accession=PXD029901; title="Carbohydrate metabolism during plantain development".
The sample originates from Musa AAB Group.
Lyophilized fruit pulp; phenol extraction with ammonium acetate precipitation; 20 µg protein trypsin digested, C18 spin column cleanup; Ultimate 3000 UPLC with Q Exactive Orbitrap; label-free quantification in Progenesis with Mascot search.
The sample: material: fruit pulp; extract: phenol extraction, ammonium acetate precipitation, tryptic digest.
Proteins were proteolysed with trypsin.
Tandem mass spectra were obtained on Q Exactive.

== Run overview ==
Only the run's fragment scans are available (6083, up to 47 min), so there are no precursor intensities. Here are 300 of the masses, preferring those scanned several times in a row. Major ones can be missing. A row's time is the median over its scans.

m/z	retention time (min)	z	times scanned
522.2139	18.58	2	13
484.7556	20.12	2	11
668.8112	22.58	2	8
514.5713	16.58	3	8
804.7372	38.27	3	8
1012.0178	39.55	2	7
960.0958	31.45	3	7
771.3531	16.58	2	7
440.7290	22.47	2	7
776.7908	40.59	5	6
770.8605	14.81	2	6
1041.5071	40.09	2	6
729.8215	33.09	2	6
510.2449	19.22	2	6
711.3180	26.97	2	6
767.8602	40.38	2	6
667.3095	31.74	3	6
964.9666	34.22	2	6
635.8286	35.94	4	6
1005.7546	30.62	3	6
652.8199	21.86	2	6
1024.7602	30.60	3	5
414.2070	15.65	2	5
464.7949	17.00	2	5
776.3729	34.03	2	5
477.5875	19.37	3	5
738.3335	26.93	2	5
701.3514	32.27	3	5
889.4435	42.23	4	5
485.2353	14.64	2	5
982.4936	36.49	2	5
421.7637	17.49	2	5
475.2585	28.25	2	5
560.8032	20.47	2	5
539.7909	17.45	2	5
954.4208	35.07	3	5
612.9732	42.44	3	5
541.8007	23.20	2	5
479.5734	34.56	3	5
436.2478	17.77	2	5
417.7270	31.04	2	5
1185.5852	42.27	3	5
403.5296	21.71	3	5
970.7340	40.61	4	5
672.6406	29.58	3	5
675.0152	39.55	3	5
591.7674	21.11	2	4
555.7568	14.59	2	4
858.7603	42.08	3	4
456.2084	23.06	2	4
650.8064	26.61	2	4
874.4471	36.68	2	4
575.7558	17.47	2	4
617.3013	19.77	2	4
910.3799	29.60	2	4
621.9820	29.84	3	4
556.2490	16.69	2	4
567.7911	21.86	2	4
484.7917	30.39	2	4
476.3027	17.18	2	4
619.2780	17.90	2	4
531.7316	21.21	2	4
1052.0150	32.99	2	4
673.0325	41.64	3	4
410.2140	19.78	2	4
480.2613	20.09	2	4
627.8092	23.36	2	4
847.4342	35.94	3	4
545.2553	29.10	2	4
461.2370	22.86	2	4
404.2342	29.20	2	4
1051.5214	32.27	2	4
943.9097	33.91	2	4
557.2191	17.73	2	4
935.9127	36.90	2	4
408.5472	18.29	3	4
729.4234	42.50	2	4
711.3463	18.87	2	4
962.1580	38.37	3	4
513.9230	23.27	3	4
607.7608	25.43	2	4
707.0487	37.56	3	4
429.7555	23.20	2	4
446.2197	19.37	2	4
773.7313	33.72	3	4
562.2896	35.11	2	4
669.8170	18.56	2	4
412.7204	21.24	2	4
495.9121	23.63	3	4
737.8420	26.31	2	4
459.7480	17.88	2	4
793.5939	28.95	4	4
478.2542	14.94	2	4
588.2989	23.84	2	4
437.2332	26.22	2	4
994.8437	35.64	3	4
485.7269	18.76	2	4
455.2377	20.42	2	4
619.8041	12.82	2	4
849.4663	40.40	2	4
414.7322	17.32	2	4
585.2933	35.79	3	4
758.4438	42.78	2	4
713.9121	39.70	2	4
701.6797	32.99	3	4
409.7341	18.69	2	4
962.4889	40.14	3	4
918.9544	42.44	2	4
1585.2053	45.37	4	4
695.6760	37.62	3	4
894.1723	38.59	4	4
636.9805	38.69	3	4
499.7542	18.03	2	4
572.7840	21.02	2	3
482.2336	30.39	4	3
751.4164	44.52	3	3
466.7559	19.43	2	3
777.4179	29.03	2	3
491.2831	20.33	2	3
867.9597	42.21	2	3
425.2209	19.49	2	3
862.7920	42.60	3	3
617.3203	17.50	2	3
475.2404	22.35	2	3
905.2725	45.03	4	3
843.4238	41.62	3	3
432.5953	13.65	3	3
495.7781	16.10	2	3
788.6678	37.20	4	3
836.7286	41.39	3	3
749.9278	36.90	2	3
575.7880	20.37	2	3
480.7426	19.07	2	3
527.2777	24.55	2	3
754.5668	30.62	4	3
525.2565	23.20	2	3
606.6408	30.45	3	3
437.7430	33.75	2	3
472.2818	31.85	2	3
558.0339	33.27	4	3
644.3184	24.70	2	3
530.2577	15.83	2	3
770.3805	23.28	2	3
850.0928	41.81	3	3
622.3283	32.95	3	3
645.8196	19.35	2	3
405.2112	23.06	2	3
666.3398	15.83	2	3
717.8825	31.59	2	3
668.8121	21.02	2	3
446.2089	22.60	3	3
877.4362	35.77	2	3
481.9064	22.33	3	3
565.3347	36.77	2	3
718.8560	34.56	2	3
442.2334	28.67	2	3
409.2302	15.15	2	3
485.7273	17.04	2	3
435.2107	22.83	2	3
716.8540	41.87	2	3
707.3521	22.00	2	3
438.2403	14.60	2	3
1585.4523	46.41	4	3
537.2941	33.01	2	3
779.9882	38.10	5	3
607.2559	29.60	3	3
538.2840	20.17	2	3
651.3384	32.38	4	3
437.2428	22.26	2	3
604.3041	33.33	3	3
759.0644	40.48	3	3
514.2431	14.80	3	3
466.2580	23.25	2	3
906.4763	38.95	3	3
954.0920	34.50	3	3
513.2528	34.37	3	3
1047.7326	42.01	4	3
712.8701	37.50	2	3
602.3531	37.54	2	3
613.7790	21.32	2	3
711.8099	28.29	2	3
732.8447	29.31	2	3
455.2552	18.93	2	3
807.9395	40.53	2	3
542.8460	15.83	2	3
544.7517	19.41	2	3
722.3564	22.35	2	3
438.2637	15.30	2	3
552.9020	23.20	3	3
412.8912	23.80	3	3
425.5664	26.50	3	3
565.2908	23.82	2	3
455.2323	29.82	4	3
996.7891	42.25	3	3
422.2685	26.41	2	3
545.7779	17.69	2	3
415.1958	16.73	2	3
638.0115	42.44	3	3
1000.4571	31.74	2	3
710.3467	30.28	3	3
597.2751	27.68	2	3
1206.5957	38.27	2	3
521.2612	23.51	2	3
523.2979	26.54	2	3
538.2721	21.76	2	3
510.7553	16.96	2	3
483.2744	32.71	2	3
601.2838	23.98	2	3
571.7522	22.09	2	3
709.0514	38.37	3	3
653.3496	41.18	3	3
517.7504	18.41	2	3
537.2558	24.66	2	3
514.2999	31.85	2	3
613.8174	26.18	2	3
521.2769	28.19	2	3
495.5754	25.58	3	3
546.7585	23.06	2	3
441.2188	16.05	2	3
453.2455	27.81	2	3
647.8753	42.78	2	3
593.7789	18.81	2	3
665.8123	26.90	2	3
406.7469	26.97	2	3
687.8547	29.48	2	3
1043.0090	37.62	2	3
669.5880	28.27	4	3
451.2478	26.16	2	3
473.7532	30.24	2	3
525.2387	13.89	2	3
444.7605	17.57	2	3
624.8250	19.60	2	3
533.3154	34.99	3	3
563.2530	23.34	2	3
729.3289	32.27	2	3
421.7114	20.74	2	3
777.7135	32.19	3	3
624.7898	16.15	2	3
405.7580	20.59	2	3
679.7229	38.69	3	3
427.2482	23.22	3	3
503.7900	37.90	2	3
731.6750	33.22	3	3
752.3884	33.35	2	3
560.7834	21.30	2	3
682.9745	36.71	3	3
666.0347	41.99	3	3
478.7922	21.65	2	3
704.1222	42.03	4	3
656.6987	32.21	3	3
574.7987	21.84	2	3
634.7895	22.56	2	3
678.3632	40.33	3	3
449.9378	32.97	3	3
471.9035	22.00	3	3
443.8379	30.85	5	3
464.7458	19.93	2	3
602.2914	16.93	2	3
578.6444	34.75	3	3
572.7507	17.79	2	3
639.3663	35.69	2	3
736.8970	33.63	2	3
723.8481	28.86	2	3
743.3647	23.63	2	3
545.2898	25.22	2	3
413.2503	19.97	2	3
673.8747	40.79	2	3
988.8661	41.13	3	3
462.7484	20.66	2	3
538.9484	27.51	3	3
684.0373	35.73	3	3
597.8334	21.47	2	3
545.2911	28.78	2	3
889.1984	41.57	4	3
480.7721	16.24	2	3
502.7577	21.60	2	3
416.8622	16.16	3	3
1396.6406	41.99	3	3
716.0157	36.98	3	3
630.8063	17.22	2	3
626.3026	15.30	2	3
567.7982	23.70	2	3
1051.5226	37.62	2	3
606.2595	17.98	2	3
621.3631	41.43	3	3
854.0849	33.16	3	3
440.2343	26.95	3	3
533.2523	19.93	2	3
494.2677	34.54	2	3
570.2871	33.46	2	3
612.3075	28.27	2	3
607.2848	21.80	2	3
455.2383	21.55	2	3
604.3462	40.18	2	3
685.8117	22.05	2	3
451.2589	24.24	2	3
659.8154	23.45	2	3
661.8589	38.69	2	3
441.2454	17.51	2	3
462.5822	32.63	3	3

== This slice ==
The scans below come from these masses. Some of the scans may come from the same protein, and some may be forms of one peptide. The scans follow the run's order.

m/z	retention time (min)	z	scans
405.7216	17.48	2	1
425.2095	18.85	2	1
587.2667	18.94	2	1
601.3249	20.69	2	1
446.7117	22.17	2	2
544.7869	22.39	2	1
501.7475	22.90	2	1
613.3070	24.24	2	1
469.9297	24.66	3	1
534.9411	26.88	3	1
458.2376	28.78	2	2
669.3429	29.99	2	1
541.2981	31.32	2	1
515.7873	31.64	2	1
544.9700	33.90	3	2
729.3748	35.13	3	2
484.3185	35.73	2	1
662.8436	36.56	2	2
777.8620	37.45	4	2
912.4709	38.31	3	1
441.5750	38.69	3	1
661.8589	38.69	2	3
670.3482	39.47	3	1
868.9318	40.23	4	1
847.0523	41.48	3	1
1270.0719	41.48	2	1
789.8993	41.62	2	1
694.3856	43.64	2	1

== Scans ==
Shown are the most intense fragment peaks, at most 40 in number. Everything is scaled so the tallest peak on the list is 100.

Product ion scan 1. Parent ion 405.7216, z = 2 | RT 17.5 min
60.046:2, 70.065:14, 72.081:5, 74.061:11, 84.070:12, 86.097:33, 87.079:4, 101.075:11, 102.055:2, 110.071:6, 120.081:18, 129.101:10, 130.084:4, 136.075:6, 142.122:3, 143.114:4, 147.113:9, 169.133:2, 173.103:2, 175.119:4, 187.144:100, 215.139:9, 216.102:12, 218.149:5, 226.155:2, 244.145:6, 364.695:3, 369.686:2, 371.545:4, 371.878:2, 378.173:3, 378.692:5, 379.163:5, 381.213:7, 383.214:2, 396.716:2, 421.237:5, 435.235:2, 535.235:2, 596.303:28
Annotation: 187.144 a2+ | 86.097 immonium L/I | 596.303 y5+ | 74.061 a1+ | 129.101 y1-H2O+ | 215.139 b2+ | 147.113 y1+ | 381.213 y3+ | 136.075 immonium Y | 379.163 int. SQY | 218.149 y2+ | 130.084 y1-NH3+ | 396.716 parent-H2O++
Candidate peptides:
  TISQYAK [0.95]

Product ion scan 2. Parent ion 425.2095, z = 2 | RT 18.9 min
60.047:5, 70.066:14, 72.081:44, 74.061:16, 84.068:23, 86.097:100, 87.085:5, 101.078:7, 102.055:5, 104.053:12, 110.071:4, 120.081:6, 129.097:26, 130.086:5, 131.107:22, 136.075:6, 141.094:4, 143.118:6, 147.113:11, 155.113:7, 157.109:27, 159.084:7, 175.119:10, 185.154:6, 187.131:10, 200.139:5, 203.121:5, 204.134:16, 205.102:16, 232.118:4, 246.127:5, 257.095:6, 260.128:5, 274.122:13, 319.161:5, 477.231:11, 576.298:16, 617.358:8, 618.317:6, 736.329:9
Annotation: 86.097 immonium L/I | 72.081 immonium V | 576.298 y6+ | 204.134 y2+ | 274.122 b2+ | 477.231 y5+ | 147.113 y1+ | 736.329 y7+ | 130.086 y1-NH3+ | 319.161 y3+ | 246.127 a2+
Candidate peptides:
  IC[Carbamidomethyl]VSADGK [0.99]

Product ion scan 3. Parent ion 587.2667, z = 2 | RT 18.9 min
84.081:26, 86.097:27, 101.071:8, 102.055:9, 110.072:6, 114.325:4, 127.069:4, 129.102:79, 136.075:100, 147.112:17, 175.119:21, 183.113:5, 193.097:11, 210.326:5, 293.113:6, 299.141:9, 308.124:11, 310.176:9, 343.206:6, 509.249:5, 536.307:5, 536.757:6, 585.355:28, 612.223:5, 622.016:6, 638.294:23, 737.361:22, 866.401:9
Annotation: 136.075 immonium Y | 129.102 y1-H2O+ | 84.081 immonium K-NH3 | 638.294 y6+ | 737.361 y7+ | 147.112 y1+ | 308.124 b3+ | 102.055 immonium E | 866.401 y8+ | 509.249 y5+
Candidate peptides:
  SGYEVESTSSK [0.99]

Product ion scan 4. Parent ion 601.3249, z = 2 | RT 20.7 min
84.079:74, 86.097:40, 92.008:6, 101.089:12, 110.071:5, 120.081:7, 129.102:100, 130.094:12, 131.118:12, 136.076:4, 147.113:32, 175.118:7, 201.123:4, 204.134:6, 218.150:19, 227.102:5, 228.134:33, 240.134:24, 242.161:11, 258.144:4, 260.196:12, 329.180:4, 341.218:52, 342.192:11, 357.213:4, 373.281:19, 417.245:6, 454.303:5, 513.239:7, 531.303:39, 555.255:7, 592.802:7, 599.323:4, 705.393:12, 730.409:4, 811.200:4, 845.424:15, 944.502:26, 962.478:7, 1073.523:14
Annotation: 129.102 y1-H2O+ | 84.079 immonium K-NH3 | 86.097 immonium L/I | 147.113 y1+ | 944.502 y9+ | 240.134 b2-H2O+ | 218.150 y2+ | 417.245 y4+ | 730.409 y7+ | 201.123 y2-NH3+ | 329.180 y3-NH3+ | 357.213 b3+ | 258.144 b2+
Candidate peptides:
  KEVDEAIAQAK [0.99]

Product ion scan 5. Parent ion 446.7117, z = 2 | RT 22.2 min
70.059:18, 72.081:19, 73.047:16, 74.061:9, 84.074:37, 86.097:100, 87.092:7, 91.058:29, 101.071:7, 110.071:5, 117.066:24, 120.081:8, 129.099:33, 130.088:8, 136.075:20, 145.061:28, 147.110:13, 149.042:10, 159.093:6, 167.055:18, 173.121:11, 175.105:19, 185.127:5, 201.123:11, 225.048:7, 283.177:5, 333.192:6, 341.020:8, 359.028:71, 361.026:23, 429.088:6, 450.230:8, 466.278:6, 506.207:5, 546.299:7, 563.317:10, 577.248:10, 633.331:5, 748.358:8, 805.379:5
Annotation: no assignments
Candidate peptides: none found

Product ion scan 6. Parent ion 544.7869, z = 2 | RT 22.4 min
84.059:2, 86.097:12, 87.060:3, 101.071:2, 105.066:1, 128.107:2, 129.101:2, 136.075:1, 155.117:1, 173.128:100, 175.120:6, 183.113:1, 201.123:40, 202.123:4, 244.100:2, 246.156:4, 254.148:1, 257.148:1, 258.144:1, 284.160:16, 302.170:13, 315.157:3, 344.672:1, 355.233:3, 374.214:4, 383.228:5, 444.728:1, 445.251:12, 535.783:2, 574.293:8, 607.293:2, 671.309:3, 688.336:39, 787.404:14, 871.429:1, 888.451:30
Annotation: 173.128 a2+ | 201.123 b2+ | 688.336 y6+ | 888.451 y8+ | 284.160 b3-H2O+ | 787.404 y7+ | 302.170 b3+ | 445.251 y4+ | 86.097 immonium L/I | 574.293 y5+ | 175.120 y1+ | 383.228 b4-H2O+ | 374.214 y3+ | 246.156 y2+ | 671.309 y6-NH3+ | 535.783 parent-H2O++ | 101.071 immonium Q | 871.429 y8-NH3+ | 183.113 b2-H2O+ | 344.672 y6++ | 444.728 y8++
Candidate peptides:
  SITVNEAQAR [0.99]

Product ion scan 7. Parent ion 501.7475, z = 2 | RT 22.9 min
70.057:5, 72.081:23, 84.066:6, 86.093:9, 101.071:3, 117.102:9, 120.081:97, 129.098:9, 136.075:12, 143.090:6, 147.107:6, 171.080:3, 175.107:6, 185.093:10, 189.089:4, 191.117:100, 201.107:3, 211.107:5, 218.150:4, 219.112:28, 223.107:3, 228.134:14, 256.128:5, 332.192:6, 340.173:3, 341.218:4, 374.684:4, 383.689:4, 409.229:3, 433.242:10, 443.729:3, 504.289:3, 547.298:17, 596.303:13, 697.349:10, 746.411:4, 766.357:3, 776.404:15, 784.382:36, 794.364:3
Annotation: 191.117 a2+ | 120.081 immonium F | 784.382 y7+ | 219.112 b2+ | 596.303 y5+ | 136.075 immonium Y | 697.349 y6+ | 433.242 y4+ | 332.192 y3+ | 383.689 y7-H2O++ | 218.150 y2+ | 189.089 int. ST | 340.173 y6-H2O++
Candidate peptides:
  AFSTYTNAK [0.99]

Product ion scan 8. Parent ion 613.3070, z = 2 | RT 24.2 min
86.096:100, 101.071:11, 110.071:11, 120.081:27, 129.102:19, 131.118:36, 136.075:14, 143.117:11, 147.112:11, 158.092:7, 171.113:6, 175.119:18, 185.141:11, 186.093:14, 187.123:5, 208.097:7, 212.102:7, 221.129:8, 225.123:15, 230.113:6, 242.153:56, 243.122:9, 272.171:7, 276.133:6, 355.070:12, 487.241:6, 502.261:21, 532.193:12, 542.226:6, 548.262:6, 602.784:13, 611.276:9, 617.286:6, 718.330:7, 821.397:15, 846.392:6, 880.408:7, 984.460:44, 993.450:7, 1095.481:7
Annotation: 86.096 immonium L/I | 242.153 b2+ | 984.460 y9+ | 129.102 y1-H2O+ | 225.123 b2-NH3+ | 821.397 y8+ | 136.075 immonium Y | 143.117 int. VA-CO | 147.112 y1+ | 101.071 immonium Q | 1095.481 y10-NH3+ | 171.113 int. VA | 548.262 y10-NH3++
Candidate peptides:
  LQYSDNSVATK [0.90]

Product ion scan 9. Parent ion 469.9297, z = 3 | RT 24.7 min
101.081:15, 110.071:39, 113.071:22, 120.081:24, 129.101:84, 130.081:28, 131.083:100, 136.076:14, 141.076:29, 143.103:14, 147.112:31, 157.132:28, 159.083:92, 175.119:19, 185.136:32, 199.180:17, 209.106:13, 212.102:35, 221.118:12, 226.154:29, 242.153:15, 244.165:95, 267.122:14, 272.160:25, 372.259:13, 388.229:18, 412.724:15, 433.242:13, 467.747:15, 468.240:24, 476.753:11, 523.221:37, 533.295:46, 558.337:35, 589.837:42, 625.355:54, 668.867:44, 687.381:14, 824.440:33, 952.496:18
Annotation: 131.083 a2+ | 244.165 y2+ | 129.101 y1-H2O+ | 625.355 y10++ | 533.295 y8++ | 668.867 y11++ | 589.837 y9++ | 110.071 immonium H | 212.102 b3-H2O+ | 558.337 y4+ | 824.440 y6+ | 147.112 y1+ | 226.154 y2-H2O+ | 272.160 int. SAL | 468.240 y7-NH3++ | 952.496 y7+ | 467.747 y7-H2O++ | 412.724 y6++ | 687.381 y5+ | 372.259 y3+ | 476.753 y7++
Candidate peptides:
  ASALIQHEWKPK [0.99]

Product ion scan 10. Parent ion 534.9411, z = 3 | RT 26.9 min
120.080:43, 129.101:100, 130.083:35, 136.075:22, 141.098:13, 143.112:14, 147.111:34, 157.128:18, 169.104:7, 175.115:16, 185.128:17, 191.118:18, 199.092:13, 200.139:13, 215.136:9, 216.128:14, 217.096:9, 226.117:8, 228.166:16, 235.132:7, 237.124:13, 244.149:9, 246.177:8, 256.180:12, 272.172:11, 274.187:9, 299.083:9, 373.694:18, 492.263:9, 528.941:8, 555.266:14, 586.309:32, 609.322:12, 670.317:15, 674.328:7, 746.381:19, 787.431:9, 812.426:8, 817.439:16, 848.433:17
Annotation: 129.101 y1-H2O+ | 120.080 immonium F | 147.111 y1+ | 586.309 y11++ | 746.381 y6+ | 373.694 y6++ | 670.317 b13-H2O++ | 555.266 b11++ | 609.322 y5+ | 246.177 y2+ | 226.117 int. PAG | 528.941 parent-H2O+++
Candidate peptides:
  [Acetyl]-SSSKPAGSIHDFTVK [0.90]

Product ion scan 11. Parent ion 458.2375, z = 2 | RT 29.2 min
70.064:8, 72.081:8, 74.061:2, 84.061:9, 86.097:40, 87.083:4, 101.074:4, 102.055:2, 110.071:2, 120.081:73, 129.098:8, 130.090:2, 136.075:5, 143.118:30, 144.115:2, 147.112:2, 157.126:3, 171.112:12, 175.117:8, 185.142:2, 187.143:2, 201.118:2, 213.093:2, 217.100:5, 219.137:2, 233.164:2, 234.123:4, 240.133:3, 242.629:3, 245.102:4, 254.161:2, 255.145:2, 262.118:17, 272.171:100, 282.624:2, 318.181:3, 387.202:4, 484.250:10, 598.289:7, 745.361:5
Annotation: 272.171 y2+ | 120.081 immonium F | 86.097 immonium L/I | 143.118 a2+ | 262.118 int. FN | 171.112 b2+ | 484.250 y4+ | 70.064 immonium P | 175.117 y1+ | 598.289 y5+ | 745.361 y6+ | 234.123 int. FN-CO | 387.202 y3+ | 242.629 y4++ | 318.181 b3+ | 255.145 y2-NH3+ | 254.161 y2-H2O+
Candidate peptides:
  GLFNPDPR [0.99]

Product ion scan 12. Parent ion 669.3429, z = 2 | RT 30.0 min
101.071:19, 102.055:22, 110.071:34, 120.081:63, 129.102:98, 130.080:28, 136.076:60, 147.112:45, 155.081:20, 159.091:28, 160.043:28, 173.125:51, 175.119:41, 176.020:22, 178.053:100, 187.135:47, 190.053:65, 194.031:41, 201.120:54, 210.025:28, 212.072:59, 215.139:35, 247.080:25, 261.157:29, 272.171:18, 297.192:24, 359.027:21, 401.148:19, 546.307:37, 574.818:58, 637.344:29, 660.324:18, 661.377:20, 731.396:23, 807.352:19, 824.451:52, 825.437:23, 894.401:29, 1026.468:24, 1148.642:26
Annotation: 129.102 y1-H2O+ | 190.053 b1+ | 136.076 immonium Y | 574.818 y11++ | 824.451 y7+ | 147.112 y1+ | 546.307 y10++ | 637.344 parent-CH4SO++ | 102.055 immonium E | 401.148 b4+
Candidate peptides:
  [Acetyl]-M[Oxidation]GPGLYSEIGKK [0.99]

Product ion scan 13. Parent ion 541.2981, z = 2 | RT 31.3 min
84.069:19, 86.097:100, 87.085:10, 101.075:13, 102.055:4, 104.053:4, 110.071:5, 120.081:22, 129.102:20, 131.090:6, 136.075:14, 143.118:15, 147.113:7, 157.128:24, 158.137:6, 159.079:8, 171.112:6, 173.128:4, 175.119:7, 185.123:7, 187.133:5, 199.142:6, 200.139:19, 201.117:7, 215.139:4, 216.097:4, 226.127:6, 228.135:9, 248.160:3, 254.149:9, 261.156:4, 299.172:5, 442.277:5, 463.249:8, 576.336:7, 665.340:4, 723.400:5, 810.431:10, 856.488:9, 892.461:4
Annotation: 86.097 immonium L/I | 120.081 immonium F | 129.102 y1-H2O+ | 810.431 y7+ | 254.149 b3-H2O+ | 463.249 y4+ | 159.079 b2+ | 147.113 y1+ | 576.336 y5+ | 723.400 y6+ | 216.097 int. SQ | 215.139 int. TL | 248.160 y2+
Candidate peptides:
  GTLSFLSQTK [0.99]

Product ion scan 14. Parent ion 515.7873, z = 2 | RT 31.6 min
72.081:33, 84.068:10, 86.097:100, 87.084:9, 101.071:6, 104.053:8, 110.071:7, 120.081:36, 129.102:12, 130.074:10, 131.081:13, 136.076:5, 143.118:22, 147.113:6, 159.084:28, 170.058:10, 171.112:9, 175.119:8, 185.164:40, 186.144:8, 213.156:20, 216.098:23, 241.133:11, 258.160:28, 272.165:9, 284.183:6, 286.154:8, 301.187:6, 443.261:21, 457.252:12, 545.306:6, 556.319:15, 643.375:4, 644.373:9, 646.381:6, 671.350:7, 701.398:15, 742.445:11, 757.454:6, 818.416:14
Annotation: 86.097 immonium L/I | 185.164 a2+ | 120.081 immonium F | 72.081 immonium V | 556.319 y5+ | 818.416 y7+ | 457.252 y4+ | 175.119 y1+ | 671.350 y6+
Candidate peptides:
  VLFDVPNAR [0.99]

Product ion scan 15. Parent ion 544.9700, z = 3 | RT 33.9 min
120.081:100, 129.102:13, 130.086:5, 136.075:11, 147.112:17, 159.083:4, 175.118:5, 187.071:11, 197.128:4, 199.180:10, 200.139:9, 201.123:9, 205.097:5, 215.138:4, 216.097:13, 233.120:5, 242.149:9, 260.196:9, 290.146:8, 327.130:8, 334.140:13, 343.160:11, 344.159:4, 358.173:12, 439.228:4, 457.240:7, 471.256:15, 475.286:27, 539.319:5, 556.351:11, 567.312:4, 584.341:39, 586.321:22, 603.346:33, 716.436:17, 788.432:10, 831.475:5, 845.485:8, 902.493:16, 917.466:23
Annotation: 120.081 immonium F | 584.341 b5+ | 603.346 y5+ | 475.286 y4+ | 917.466 b8+ | 586.321 y5-NH3+ | 716.436 y6+ | 147.112 y1+ | 902.493 y8+ | 471.256 b4+ | 334.140 int. FGE | 129.102 y1-H2O+ | 216.097 int. QS | 358.173 b3+ | 343.160 int. NDL | 187.071 int. GE | 788.432 b7+ | 260.196 y2+ | 242.149 int. IQ | 845.485 y7+ | 457.240 int. IQSQ | 205.097 int. FG | 130.086 y1-NH3+ | 344.159 int. QSQ | 567.312 b5-NH3+
Candidate peptides:
  KNDLIFGEIQSQIK [0.65]
  KNDIIFGEIQSQIK [0.30]
The sequence fits with Ile and with Leu.

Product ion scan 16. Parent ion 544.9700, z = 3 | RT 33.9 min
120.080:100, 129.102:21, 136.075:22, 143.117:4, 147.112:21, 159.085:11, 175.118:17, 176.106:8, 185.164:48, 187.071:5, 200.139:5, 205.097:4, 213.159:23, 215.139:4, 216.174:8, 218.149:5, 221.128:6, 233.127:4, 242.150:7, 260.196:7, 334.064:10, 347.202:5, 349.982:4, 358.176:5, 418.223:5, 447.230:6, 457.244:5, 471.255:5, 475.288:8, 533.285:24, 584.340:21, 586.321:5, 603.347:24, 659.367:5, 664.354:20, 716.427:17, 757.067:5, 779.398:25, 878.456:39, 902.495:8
Annotation: 120.080 immonium F | 603.347 y5+ | 129.102 y1-H2O+ | 147.112 y1+ | 584.340 b5+ | 716.427 y6+ | 475.288 y4+ | 902.495 y8+ | 260.196 y2+ | 586.321 y5-NH3+ | 457.244 int. IQSQ | 471.255 b4+ | 358.176 b3+
Candidate peptides:
  KNDLIFGEIQSQIK [0.65]
  KNDIIFGEIQSQIK [0.30]
The sequence fits with Ile and with Leu.

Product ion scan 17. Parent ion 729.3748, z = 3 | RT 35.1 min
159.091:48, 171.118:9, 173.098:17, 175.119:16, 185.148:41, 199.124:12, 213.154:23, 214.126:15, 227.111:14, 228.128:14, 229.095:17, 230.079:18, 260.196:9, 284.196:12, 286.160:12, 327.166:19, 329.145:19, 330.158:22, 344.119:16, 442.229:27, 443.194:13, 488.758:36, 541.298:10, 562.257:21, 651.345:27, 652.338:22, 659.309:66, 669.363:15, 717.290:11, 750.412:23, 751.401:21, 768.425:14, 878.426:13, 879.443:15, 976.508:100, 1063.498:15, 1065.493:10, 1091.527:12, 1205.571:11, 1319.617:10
Annotation: 976.508 y8+ | 488.758 y8++ | 651.345 y5+ | 442.229 b4+ | 750.412 y6+ | 751.401 b8-NH3+ | 329.145 int. VND | 230.079 int. ND | 344.119 int. NND | 669.363 b7+ | 768.425 b8+ | 1091.527 y9+ | 1205.571 y10+ | 1319.617 y11+ | 541.298 b5+ | 260.196 y2+
Candidate peptides:
  LVNDVGAVVNNDPEVNNYLK [0.99]

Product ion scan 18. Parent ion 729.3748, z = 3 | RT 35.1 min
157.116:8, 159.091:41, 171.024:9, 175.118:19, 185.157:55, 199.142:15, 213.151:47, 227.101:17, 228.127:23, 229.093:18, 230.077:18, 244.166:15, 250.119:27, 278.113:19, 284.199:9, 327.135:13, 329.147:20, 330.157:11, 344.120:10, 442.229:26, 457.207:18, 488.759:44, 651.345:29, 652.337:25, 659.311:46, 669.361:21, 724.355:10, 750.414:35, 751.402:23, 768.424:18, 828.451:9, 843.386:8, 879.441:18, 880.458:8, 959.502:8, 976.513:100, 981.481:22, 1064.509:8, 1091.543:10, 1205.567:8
The same precursor as scan 17 and at about the same time. Shared peaks include scan 17's b7+, b8+, y5+, y6+, y8+, y8++, y9+ and y10+.
Annotation: 976.513 y8+ | 488.759 y8++ | 750.414 y6+ | 651.345 y5+ | 250.119 int. NY-CO | 442.229 b4+ | 652.337 b7-NH3+ | 751.402 b8-NH3+ | 669.361 b7+ | 329.147 int. VND | 278.113 int. NY | 768.424 b8+ | 230.077 int. ND | 229.093 int. NN | 457.207 int. EVNN | 227.101 int. PE | 199.142 int. VV | 1091.543 y9+ | 344.120 int. NND | 1205.567 y10+
Candidate peptides:
  LVNDVGAVVNNDPEVNNYLK [0.90]

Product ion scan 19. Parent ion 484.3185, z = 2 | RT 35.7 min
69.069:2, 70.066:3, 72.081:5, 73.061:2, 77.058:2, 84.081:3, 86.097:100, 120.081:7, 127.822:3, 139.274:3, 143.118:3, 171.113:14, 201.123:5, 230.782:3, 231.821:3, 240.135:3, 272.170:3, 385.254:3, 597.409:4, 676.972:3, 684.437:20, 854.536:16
Annotation: 86.097 immonium L/I | 684.437 y6+ | 854.536 y8+ | 171.113 b2+ | 201.123 int. LS | 72.081 immonium V | 597.409 y5+ | 272.170 y2+ | 143.118 a2+ | 70.066 immonium P | 385.254 y3+
Candidate peptides:
  IGLSLVLRP [0.99]

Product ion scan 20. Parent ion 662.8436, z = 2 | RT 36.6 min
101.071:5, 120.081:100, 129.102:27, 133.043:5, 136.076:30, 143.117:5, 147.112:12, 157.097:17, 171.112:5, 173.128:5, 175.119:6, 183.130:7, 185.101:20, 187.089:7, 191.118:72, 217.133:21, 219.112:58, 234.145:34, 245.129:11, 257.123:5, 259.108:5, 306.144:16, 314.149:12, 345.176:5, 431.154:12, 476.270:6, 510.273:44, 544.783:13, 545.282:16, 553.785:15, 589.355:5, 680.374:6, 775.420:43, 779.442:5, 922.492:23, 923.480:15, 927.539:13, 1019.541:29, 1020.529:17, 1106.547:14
Annotation: 120.081 immonium F | 191.118 a2+ | 219.112 b2+ | 510.273 y9++ | 775.420 y7+ | 234.145 y2+ | 1019.541 y9+ | 129.102 y1-H2O+ | 922.492 y8+ | 217.133 int. PF-CO | 545.282 y10-NH3++ | 306.144 b3+ | 553.785 y10++ | 544.783 y10-H2O++ | 147.112 y1+ | 245.129 int. PF | 476.270 y4+ | 589.355 y5+ | 345.176 y3-H2O+
Candidate peptides:
  AFSPFGEIIESK [0.99]

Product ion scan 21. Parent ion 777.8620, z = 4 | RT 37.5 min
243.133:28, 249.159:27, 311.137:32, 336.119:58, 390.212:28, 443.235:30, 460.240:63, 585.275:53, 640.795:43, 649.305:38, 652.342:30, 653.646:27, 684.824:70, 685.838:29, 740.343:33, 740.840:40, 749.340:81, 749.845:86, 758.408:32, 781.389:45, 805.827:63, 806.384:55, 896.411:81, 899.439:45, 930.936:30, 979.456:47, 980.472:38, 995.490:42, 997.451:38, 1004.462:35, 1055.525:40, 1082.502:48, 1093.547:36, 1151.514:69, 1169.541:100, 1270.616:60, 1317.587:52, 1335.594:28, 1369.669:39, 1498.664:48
Annotation: 1169.541 y10+ | 749.845 b13++ | 749.340 y13++ | 896.411 y7+ | 684.824 y12++ | 1151.514 b10+ | 336.119 b3+ | 806.384 b14++ | 585.275 y10++ | 1317.587 b12-H2O+ | 1082.502 y9+ | 1498.664 b13+ | 979.456 y17++ | 781.389 y6+ | 640.795 y11-NH3++ | 995.490 y8+ | 740.840 b13-H2O++ | 649.305 y11++ | 740.343 y13-H2O++ | 311.137 int. YF | 930.936 y16++ | 652.342 y5+ | 243.133 int. IE | 1335.594 b12+
Candidate peptides:
  GDYFLVGHDFPSYIEAQSSVDEAYKDR [0.99]
Probably co-isolated: AIVGGTGVFQYAWGK [z=2] - 390.212 y3+ | 899.439 y7+ | 1055.525 y9+ | 1270.616 y12+

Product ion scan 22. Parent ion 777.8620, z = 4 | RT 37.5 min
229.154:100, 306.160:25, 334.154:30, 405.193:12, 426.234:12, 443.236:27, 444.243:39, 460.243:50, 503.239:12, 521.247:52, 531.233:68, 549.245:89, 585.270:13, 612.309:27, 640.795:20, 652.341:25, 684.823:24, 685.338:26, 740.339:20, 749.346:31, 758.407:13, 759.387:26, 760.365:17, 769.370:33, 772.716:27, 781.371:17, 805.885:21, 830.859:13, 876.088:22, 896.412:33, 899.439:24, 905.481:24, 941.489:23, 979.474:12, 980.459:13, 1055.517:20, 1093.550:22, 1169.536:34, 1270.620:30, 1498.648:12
The same precursor as scan 21 and at about the same time. The peaks in common include scan 21's y5+, y6+, y7+, y10+, y10++, y12++, y13++ and y17++.
Annotation: 1169.536 y10+ | 896.412 y7+ | 749.346 y13++ | 652.341 y5+ | 684.823 y12++ | 876.088 y23+++ | 805.885 y14++ | 740.339 y13-H2O++ | 640.795 y11-NH3++ | 781.371 y6+ | 585.270 y10++ | 1498.648 b13+ | 979.474 y17++
Candidate peptides:
  GDYFLVGHDFPSYIEAQSSVDEAYKDR [0.90]

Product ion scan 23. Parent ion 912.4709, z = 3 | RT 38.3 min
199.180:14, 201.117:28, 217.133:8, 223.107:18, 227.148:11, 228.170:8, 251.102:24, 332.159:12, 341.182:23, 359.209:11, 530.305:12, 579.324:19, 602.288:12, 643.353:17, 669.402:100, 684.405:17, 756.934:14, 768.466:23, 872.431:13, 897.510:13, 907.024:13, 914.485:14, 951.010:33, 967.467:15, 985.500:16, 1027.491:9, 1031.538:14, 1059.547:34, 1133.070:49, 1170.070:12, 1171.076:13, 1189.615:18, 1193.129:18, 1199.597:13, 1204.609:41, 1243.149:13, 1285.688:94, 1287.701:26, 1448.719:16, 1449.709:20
Annotation: 669.402 y6+ | 1285.688 y12+ | 251.102 b2+ | 768.466 y7+ | 341.182 int. VPGS | 1449.709 b13+ | 1193.129 y22++ | 223.107 a2+ | 643.353 y12++ | 756.934 y14++ | 897.510 y8+ | 332.159 b3-H2O+ | 228.170 int. VK
Candidate peptides:
  YSVDDDDITVVKVPGSFEVPVVAQR at M+1 [0.90]

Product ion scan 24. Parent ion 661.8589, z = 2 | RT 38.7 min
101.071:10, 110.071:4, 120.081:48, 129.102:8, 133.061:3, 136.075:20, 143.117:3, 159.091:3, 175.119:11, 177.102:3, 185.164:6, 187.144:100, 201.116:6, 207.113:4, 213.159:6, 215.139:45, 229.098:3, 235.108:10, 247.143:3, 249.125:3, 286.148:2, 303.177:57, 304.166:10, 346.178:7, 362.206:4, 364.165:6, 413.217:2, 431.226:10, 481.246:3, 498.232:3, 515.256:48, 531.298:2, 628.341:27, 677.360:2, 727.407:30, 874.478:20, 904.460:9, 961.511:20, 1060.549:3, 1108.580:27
Annotation: 187.144 a2+ | 303.177 y2+ | 120.081 immonium F | 515.256 y4+ | 215.139 b2+ | 727.407 y6+ | 1108.580 y9+ | 628.341 y5+ | 961.511 y8+ | 874.478 y7+ | 175.119 y1+ | 431.226 b4-H2O+ | 235.108 int. FS | 101.071 immonium Q | 213.159 int. VI | 185.164 int. VI-CO | 362.206 b3+ | 207.113 int. FS-CO | 498.232 y4-NH3+ | 247.143 int. FV | 481.246 int. FSFV | 286.148 y2-NH3+ | 677.360 b6-H2O+
Candidate peptides:
  TIFSFVIPDQR [0.99]

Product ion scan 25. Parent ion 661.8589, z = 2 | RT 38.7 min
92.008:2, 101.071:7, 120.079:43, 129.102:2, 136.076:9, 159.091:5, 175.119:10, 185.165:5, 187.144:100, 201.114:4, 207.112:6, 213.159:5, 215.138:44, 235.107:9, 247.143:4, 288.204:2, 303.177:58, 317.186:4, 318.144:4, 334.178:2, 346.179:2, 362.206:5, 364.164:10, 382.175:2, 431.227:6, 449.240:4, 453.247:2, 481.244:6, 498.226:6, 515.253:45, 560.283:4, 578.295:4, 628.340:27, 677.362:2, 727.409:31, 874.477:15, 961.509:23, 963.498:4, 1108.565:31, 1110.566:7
The same precursor as scan 24 and at about the same time. The peaks in common include scan 24's b3+, y1+, y2+, y4+, y5+, y6+, y7+ and y8+.
Annotation: 187.144 a2+ | 303.177 y2+ | 515.253 y4+ | 215.138 b2+ | 120.079 immonium F | 727.409 y6+ | 628.340 y5+ | 961.509 y8+ | 874.477 y7+ | 364.164 int. FSF-H2O | 175.119 y1+ | 235.107 int. FS | 101.071 immonium Q | 431.227 b4-H2O+ | 498.226 y4-NH3+ | 481.244 int. FSFV | 207.112 int. FS-CO | 213.159 int. VI | 362.206 b3+ | 185.165 int. VI-CO | 247.143 int. FV | 578.295 b5-H2O+ | 449.240 b4+ | 382.175 int. FSF | 334.178 int. SFV | 677.362 b6-H2O+
Candidate peptides:
  TIFSFVIPDQR [0.99]

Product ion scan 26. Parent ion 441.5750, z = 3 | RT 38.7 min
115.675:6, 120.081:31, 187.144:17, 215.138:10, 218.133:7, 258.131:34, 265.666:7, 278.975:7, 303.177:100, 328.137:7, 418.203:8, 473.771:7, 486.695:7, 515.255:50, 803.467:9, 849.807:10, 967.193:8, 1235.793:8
The same neutral mass as scan 24, at another charge and at about the same time. Shared peaks include that scan's b2+, y2+ and y4+.
Annotation: 303.177 y2+ | 515.255 y4+ | 258.131 y4++ | 120.081 immonium F | 187.144 a2+ | 215.138 b2+ | 418.203 y3+
Candidate peptides:
  TIFSFVIPDQR [0.90]

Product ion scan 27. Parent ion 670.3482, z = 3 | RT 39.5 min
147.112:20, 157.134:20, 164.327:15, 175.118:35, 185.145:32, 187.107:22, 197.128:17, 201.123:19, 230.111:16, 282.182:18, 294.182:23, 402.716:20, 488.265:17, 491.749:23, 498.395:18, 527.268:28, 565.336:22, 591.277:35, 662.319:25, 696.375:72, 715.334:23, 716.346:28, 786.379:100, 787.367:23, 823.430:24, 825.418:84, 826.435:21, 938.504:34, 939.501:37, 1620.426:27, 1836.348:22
Annotation: 786.379 b9+ | 825.418 y7+ | 696.375 y6+ | 939.501 y8+ M+1 | 938.504 y8+ | 527.268 b12-H2O++ | 715.334 b8+ | 491.749 b11-H2O++ | 294.182 y2+ | 565.336 y5+ | 147.112 y1+ | 201.123 int. SL
Candidate peptides:
  SGNKGAEAALTAIEMASLFK [0.90]

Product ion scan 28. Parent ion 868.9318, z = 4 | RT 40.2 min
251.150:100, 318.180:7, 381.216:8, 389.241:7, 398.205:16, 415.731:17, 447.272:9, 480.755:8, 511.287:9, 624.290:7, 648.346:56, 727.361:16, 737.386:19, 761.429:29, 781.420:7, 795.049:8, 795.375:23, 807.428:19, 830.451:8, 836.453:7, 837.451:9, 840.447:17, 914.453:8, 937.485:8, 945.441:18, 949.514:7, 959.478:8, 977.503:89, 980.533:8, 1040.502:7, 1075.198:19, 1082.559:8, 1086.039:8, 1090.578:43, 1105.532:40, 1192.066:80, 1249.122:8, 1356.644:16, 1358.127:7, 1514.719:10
Annotation: no assignments
Candidate peptides: no confident match

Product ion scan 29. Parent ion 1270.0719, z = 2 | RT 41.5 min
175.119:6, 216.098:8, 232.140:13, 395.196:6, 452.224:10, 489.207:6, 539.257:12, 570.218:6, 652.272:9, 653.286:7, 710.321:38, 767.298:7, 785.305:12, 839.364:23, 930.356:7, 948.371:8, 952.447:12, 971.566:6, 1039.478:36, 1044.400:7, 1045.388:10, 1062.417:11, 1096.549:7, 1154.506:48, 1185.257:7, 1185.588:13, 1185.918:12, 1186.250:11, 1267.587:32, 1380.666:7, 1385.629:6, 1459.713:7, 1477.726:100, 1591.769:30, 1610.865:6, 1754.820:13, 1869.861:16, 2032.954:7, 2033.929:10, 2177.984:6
Annotation: 1477.726 y14+ | 1154.506 y11+ | 710.321 y7+ | 1039.478 y10+ | 1267.587 y12+ | 1591.769 y15+ | 839.364 y8+ | 1869.861 y17+ | 1754.820 y16+ | 232.140 y2+ | 539.257 y5+ | 785.305 b8+ | 952.447 y9+ | 1062.417 b10+ | 452.224 y4+ | 1045.388 b10-NH3+ | 652.272 b7-H2O+ | 948.371 b9+ | 216.098 b3+ | 930.356 b9-H2O+ | 1044.400 b10-H2O+ | 1380.666 y13+ | 1459.713 y14-H2O+ | 767.298 b8-H2O+ | 489.207 b6-H2O+ | 1385.629 b13+ | 175.119 y1+
Candidate peptides:
  SGAFGSYDYNPLLDSLEGNSGYGR [0.99]

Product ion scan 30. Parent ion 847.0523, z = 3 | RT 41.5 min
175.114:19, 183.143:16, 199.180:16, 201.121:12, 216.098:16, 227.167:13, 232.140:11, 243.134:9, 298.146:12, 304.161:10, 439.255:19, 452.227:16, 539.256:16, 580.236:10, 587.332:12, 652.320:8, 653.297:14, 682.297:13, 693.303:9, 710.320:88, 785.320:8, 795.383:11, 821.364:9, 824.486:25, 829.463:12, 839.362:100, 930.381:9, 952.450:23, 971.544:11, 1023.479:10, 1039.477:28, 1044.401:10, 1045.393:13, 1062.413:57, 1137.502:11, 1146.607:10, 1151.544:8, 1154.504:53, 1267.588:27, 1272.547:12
Same neutral mass as scan 29, in a different charge state and at about the same time. The peaks in common include scan 29's y4+, y5+, y7+, y8+, y9+, y10+, y11+ and y12+.
Annotation: 839.362 y8+ | 710.320 y7+ | 1062.413 b10+ | 1154.504 y11+ | 1039.477 y10+ | 1267.588 y12+ | 952.450 y9+ | 439.255 int. PLLD | 216.098 b3+ | 452.227 y4+ | 539.256 y5+ | 653.297 y6+ | 1045.393 b10-NH3+ | 1272.547 b12+ | 232.140 y2+ | 1044.401 b10-H2O+ | 243.134 int. LE
Candidate peptides:
  SGAFGSYDYNPLLDSLEGNSGYGR [0.99]

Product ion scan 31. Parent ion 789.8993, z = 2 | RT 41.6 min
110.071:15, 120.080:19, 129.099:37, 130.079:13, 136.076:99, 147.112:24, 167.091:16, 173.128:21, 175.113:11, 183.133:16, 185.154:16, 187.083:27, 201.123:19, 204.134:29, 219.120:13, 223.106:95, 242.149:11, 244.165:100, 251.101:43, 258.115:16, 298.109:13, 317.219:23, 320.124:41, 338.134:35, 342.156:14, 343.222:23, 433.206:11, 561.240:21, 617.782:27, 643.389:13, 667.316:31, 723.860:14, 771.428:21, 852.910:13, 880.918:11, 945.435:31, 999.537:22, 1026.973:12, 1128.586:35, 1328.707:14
Annotation: 244.165 y2+ | 136.076 immonium Y | 223.106 a2+ | 251.101 b2+ | 320.124 b3-H2O+ | 338.134 b3+ | 1128.586 y10+ | 147.112 y1+ | 999.537 y9+ | 771.428 y7+ | 173.128 int. SL-CO | 201.123 int. SL | 1328.707 y12+ | 433.206 b4-H2O+
Candidate peptides:
  SYSLEDIEDALVPK [0.99]

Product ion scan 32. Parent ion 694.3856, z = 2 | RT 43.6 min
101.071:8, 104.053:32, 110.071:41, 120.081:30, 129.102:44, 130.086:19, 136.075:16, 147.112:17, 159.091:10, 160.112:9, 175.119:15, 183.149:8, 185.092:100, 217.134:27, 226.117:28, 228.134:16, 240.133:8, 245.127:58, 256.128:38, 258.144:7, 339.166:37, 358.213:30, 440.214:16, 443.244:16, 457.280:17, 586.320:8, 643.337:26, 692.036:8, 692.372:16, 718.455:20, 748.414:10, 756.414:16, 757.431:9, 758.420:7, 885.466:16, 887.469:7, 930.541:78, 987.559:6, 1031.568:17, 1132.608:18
Annotation: 185.092 b2+ | 930.541 y8+ | 256.128 b3+ | 339.166 b4-H2O+ | 120.081 immonium F | 718.455 y6+ | 228.134 a3+ | 440.214 b5-H2O+ | 175.119 y1+ | 586.320 int. PDLLF
Candidate peptides:
  [Acetyl]-AAATTPDLLFGLR [0.99]

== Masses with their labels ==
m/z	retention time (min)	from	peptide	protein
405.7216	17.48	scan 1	TISQYAK	Alpha-1,4 glucan phosphorylase (A0A804JP58)
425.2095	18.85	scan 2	IC[Carbamidomethyl]VSADGK	(wild Malaysian banana) hypothetical protein (A0A8D7EZM0)
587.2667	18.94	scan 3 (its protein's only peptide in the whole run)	SGYEVESTSSK	Sulfurtransferase (A0A804IFW6) (rests on one peptide)
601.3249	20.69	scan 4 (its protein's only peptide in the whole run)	KEVDEAIAQAK	Pyruvate dehydrogenase E1 component subunit alpha (A0A804HSY5) (rests on one peptide)
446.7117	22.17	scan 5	not assigned	-
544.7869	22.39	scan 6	SITVNEAQAR	(wild Malaysian banana) hypothetical protein (A0A804K319)
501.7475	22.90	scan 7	AFSTYTNAK	Alpha-1,4 glucan phosphorylase (A0A804JP58)
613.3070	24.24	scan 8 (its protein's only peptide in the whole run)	LQYSDNSVATK	ubiquitinyl hydrolase 1 (A0A8D7A866) (rests on one peptide)
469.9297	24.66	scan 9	ASALIQHEWKPK	(wild Malaysian banana) hypothetical protein (A0A804JZP6)
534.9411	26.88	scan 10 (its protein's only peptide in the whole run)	[Acetyl]-SSSKPAGSIHDFTVK	Glutathione peroxidase (A0A9E7FTE7) (rests on one peptide)
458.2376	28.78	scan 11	GLFNPDPR	Alpha-1,4 glucan phosphorylase (A0A804JP58)
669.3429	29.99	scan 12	[Acetyl]-M[Oxidation]GPGLYSEIGKK	(wild Malaysian banana) hypothetical protein (A0A804JZP6)
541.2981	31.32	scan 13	GTLSFLSQTK	(wild Malaysian banana) hypothetical protein (A0A804K4N4)
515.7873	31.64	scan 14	VLFDVPNAR	(wild Malaysian banana) hypothetical protein (A0A804K4N4)
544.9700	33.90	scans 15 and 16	KNDLIFGEIQSQIK (I or L uncertain)	(wild Malaysian banana) hypothetical protein (A0A804JZP6)
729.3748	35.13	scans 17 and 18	LVNDVGAVVNNDPEVNNYLK	Alpha-1,4 glucan phosphorylase (A0A804JP58)
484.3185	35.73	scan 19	IGLSLVLRP	(wild Malaysian banana) hypothetical protein (A0A804JZP6)
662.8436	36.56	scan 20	AFSPFGEIIESK	(wild Malaysian banana) hypothetical protein (A0A804K319)
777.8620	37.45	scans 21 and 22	GDYFLVGHDFPSYIEAQSSVDEAYKDR	Alpha-1,4 glucan phosphorylase (A0A804JP58)
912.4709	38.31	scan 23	YSVDDDDITVVKVPGSFEVPVVAQR at M+1	6,7-dimethyl-8-ribityllumazine synthase (A0A804KWX9)
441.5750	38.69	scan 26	TIFSFVIPDQR	(wild Malaysian banana) hypothetical protein (A0A804JZP6)
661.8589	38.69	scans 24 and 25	TIFSFVIPDQR	(wild Malaysian banana) hypothetical protein (A0A804JZP6)
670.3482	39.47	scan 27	SGNKGAEAALTAIEMASLFK	6,7-dimethyl-8-ribityllumazine synthase (A0A804KWX9)
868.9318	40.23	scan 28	not assigned	-
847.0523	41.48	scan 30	SGAFGSYDYNPLLDSLEGNSGYGR	Alpha-1,4 glucan phosphorylase (A0A804JP58)
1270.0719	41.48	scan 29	SGAFGSYDYNPLLDSLEGNSGYGR	Alpha-1,4 glucan phosphorylase (A0A804JP58)
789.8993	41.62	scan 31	SYSLEDIEDALVPK	(wild Malaysian banana) hypothetical protein (A0A8D7EZM0)
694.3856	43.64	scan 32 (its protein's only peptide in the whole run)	[Acetyl]-AAATTPDLLFGLR	Coatomer subunit epsilon (A0A804HZE9) (rests on one peptide)

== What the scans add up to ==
- Scans 1, 7, 11, 17, 18, 21, 22, 29 and 30: 6 peptides of Alpha-1,4 glucan phosphorylase (GSMUA_181950.1, A0A804JP58, Musa acuminata). These scans cover residues 613-621, 626-645, 732-739, 749-799 and 821-827 of its 838 residues.
- Scans 2 and 31: 2 peptides of (wild Malaysian banana) hypothetical protein (GSMUA_225960.1, A0A8D7EZM0, Musa acuminata). These scans cover residues 182-195 and 222-229 of its 275 residues.
- Scans 6 and 20: 2 peptides of (wild Malaysian banana) hypothetical protein (GSMUA_338700.1, A0A804K319, Musa acuminata). These scans cover residues 27-38 and 78-87 of its 176 residues.
- Scans 9, 12, 15, 16, 19, 24, 25 and 26: 5 peptides of (wild Malaysian banana) hypothetical protein (GSMUA_29130.1, A0A804JZP6, Musa acuminata). These scans cover residues 1-12, 46-59, 91-101, 236-247 and 267-275 of its 275 residues.
- Scans 13 and 14: 2 peptides of (wild Malaysian banana) hypothetical protein (GSMUA_342980.1, A0A804K4N4, Musa acuminata). These scans cover residues 233-242 and 428-436 of its 447 residues.
- Scans 23 and 27: 2 peptides of 6,7-dimethyl-8-ribityllumazine synthase (GSMUA_319320.1, A0A804KWX9, Musa acuminata). These scans cover residues 108-132 and 199-218 of its 223 residues.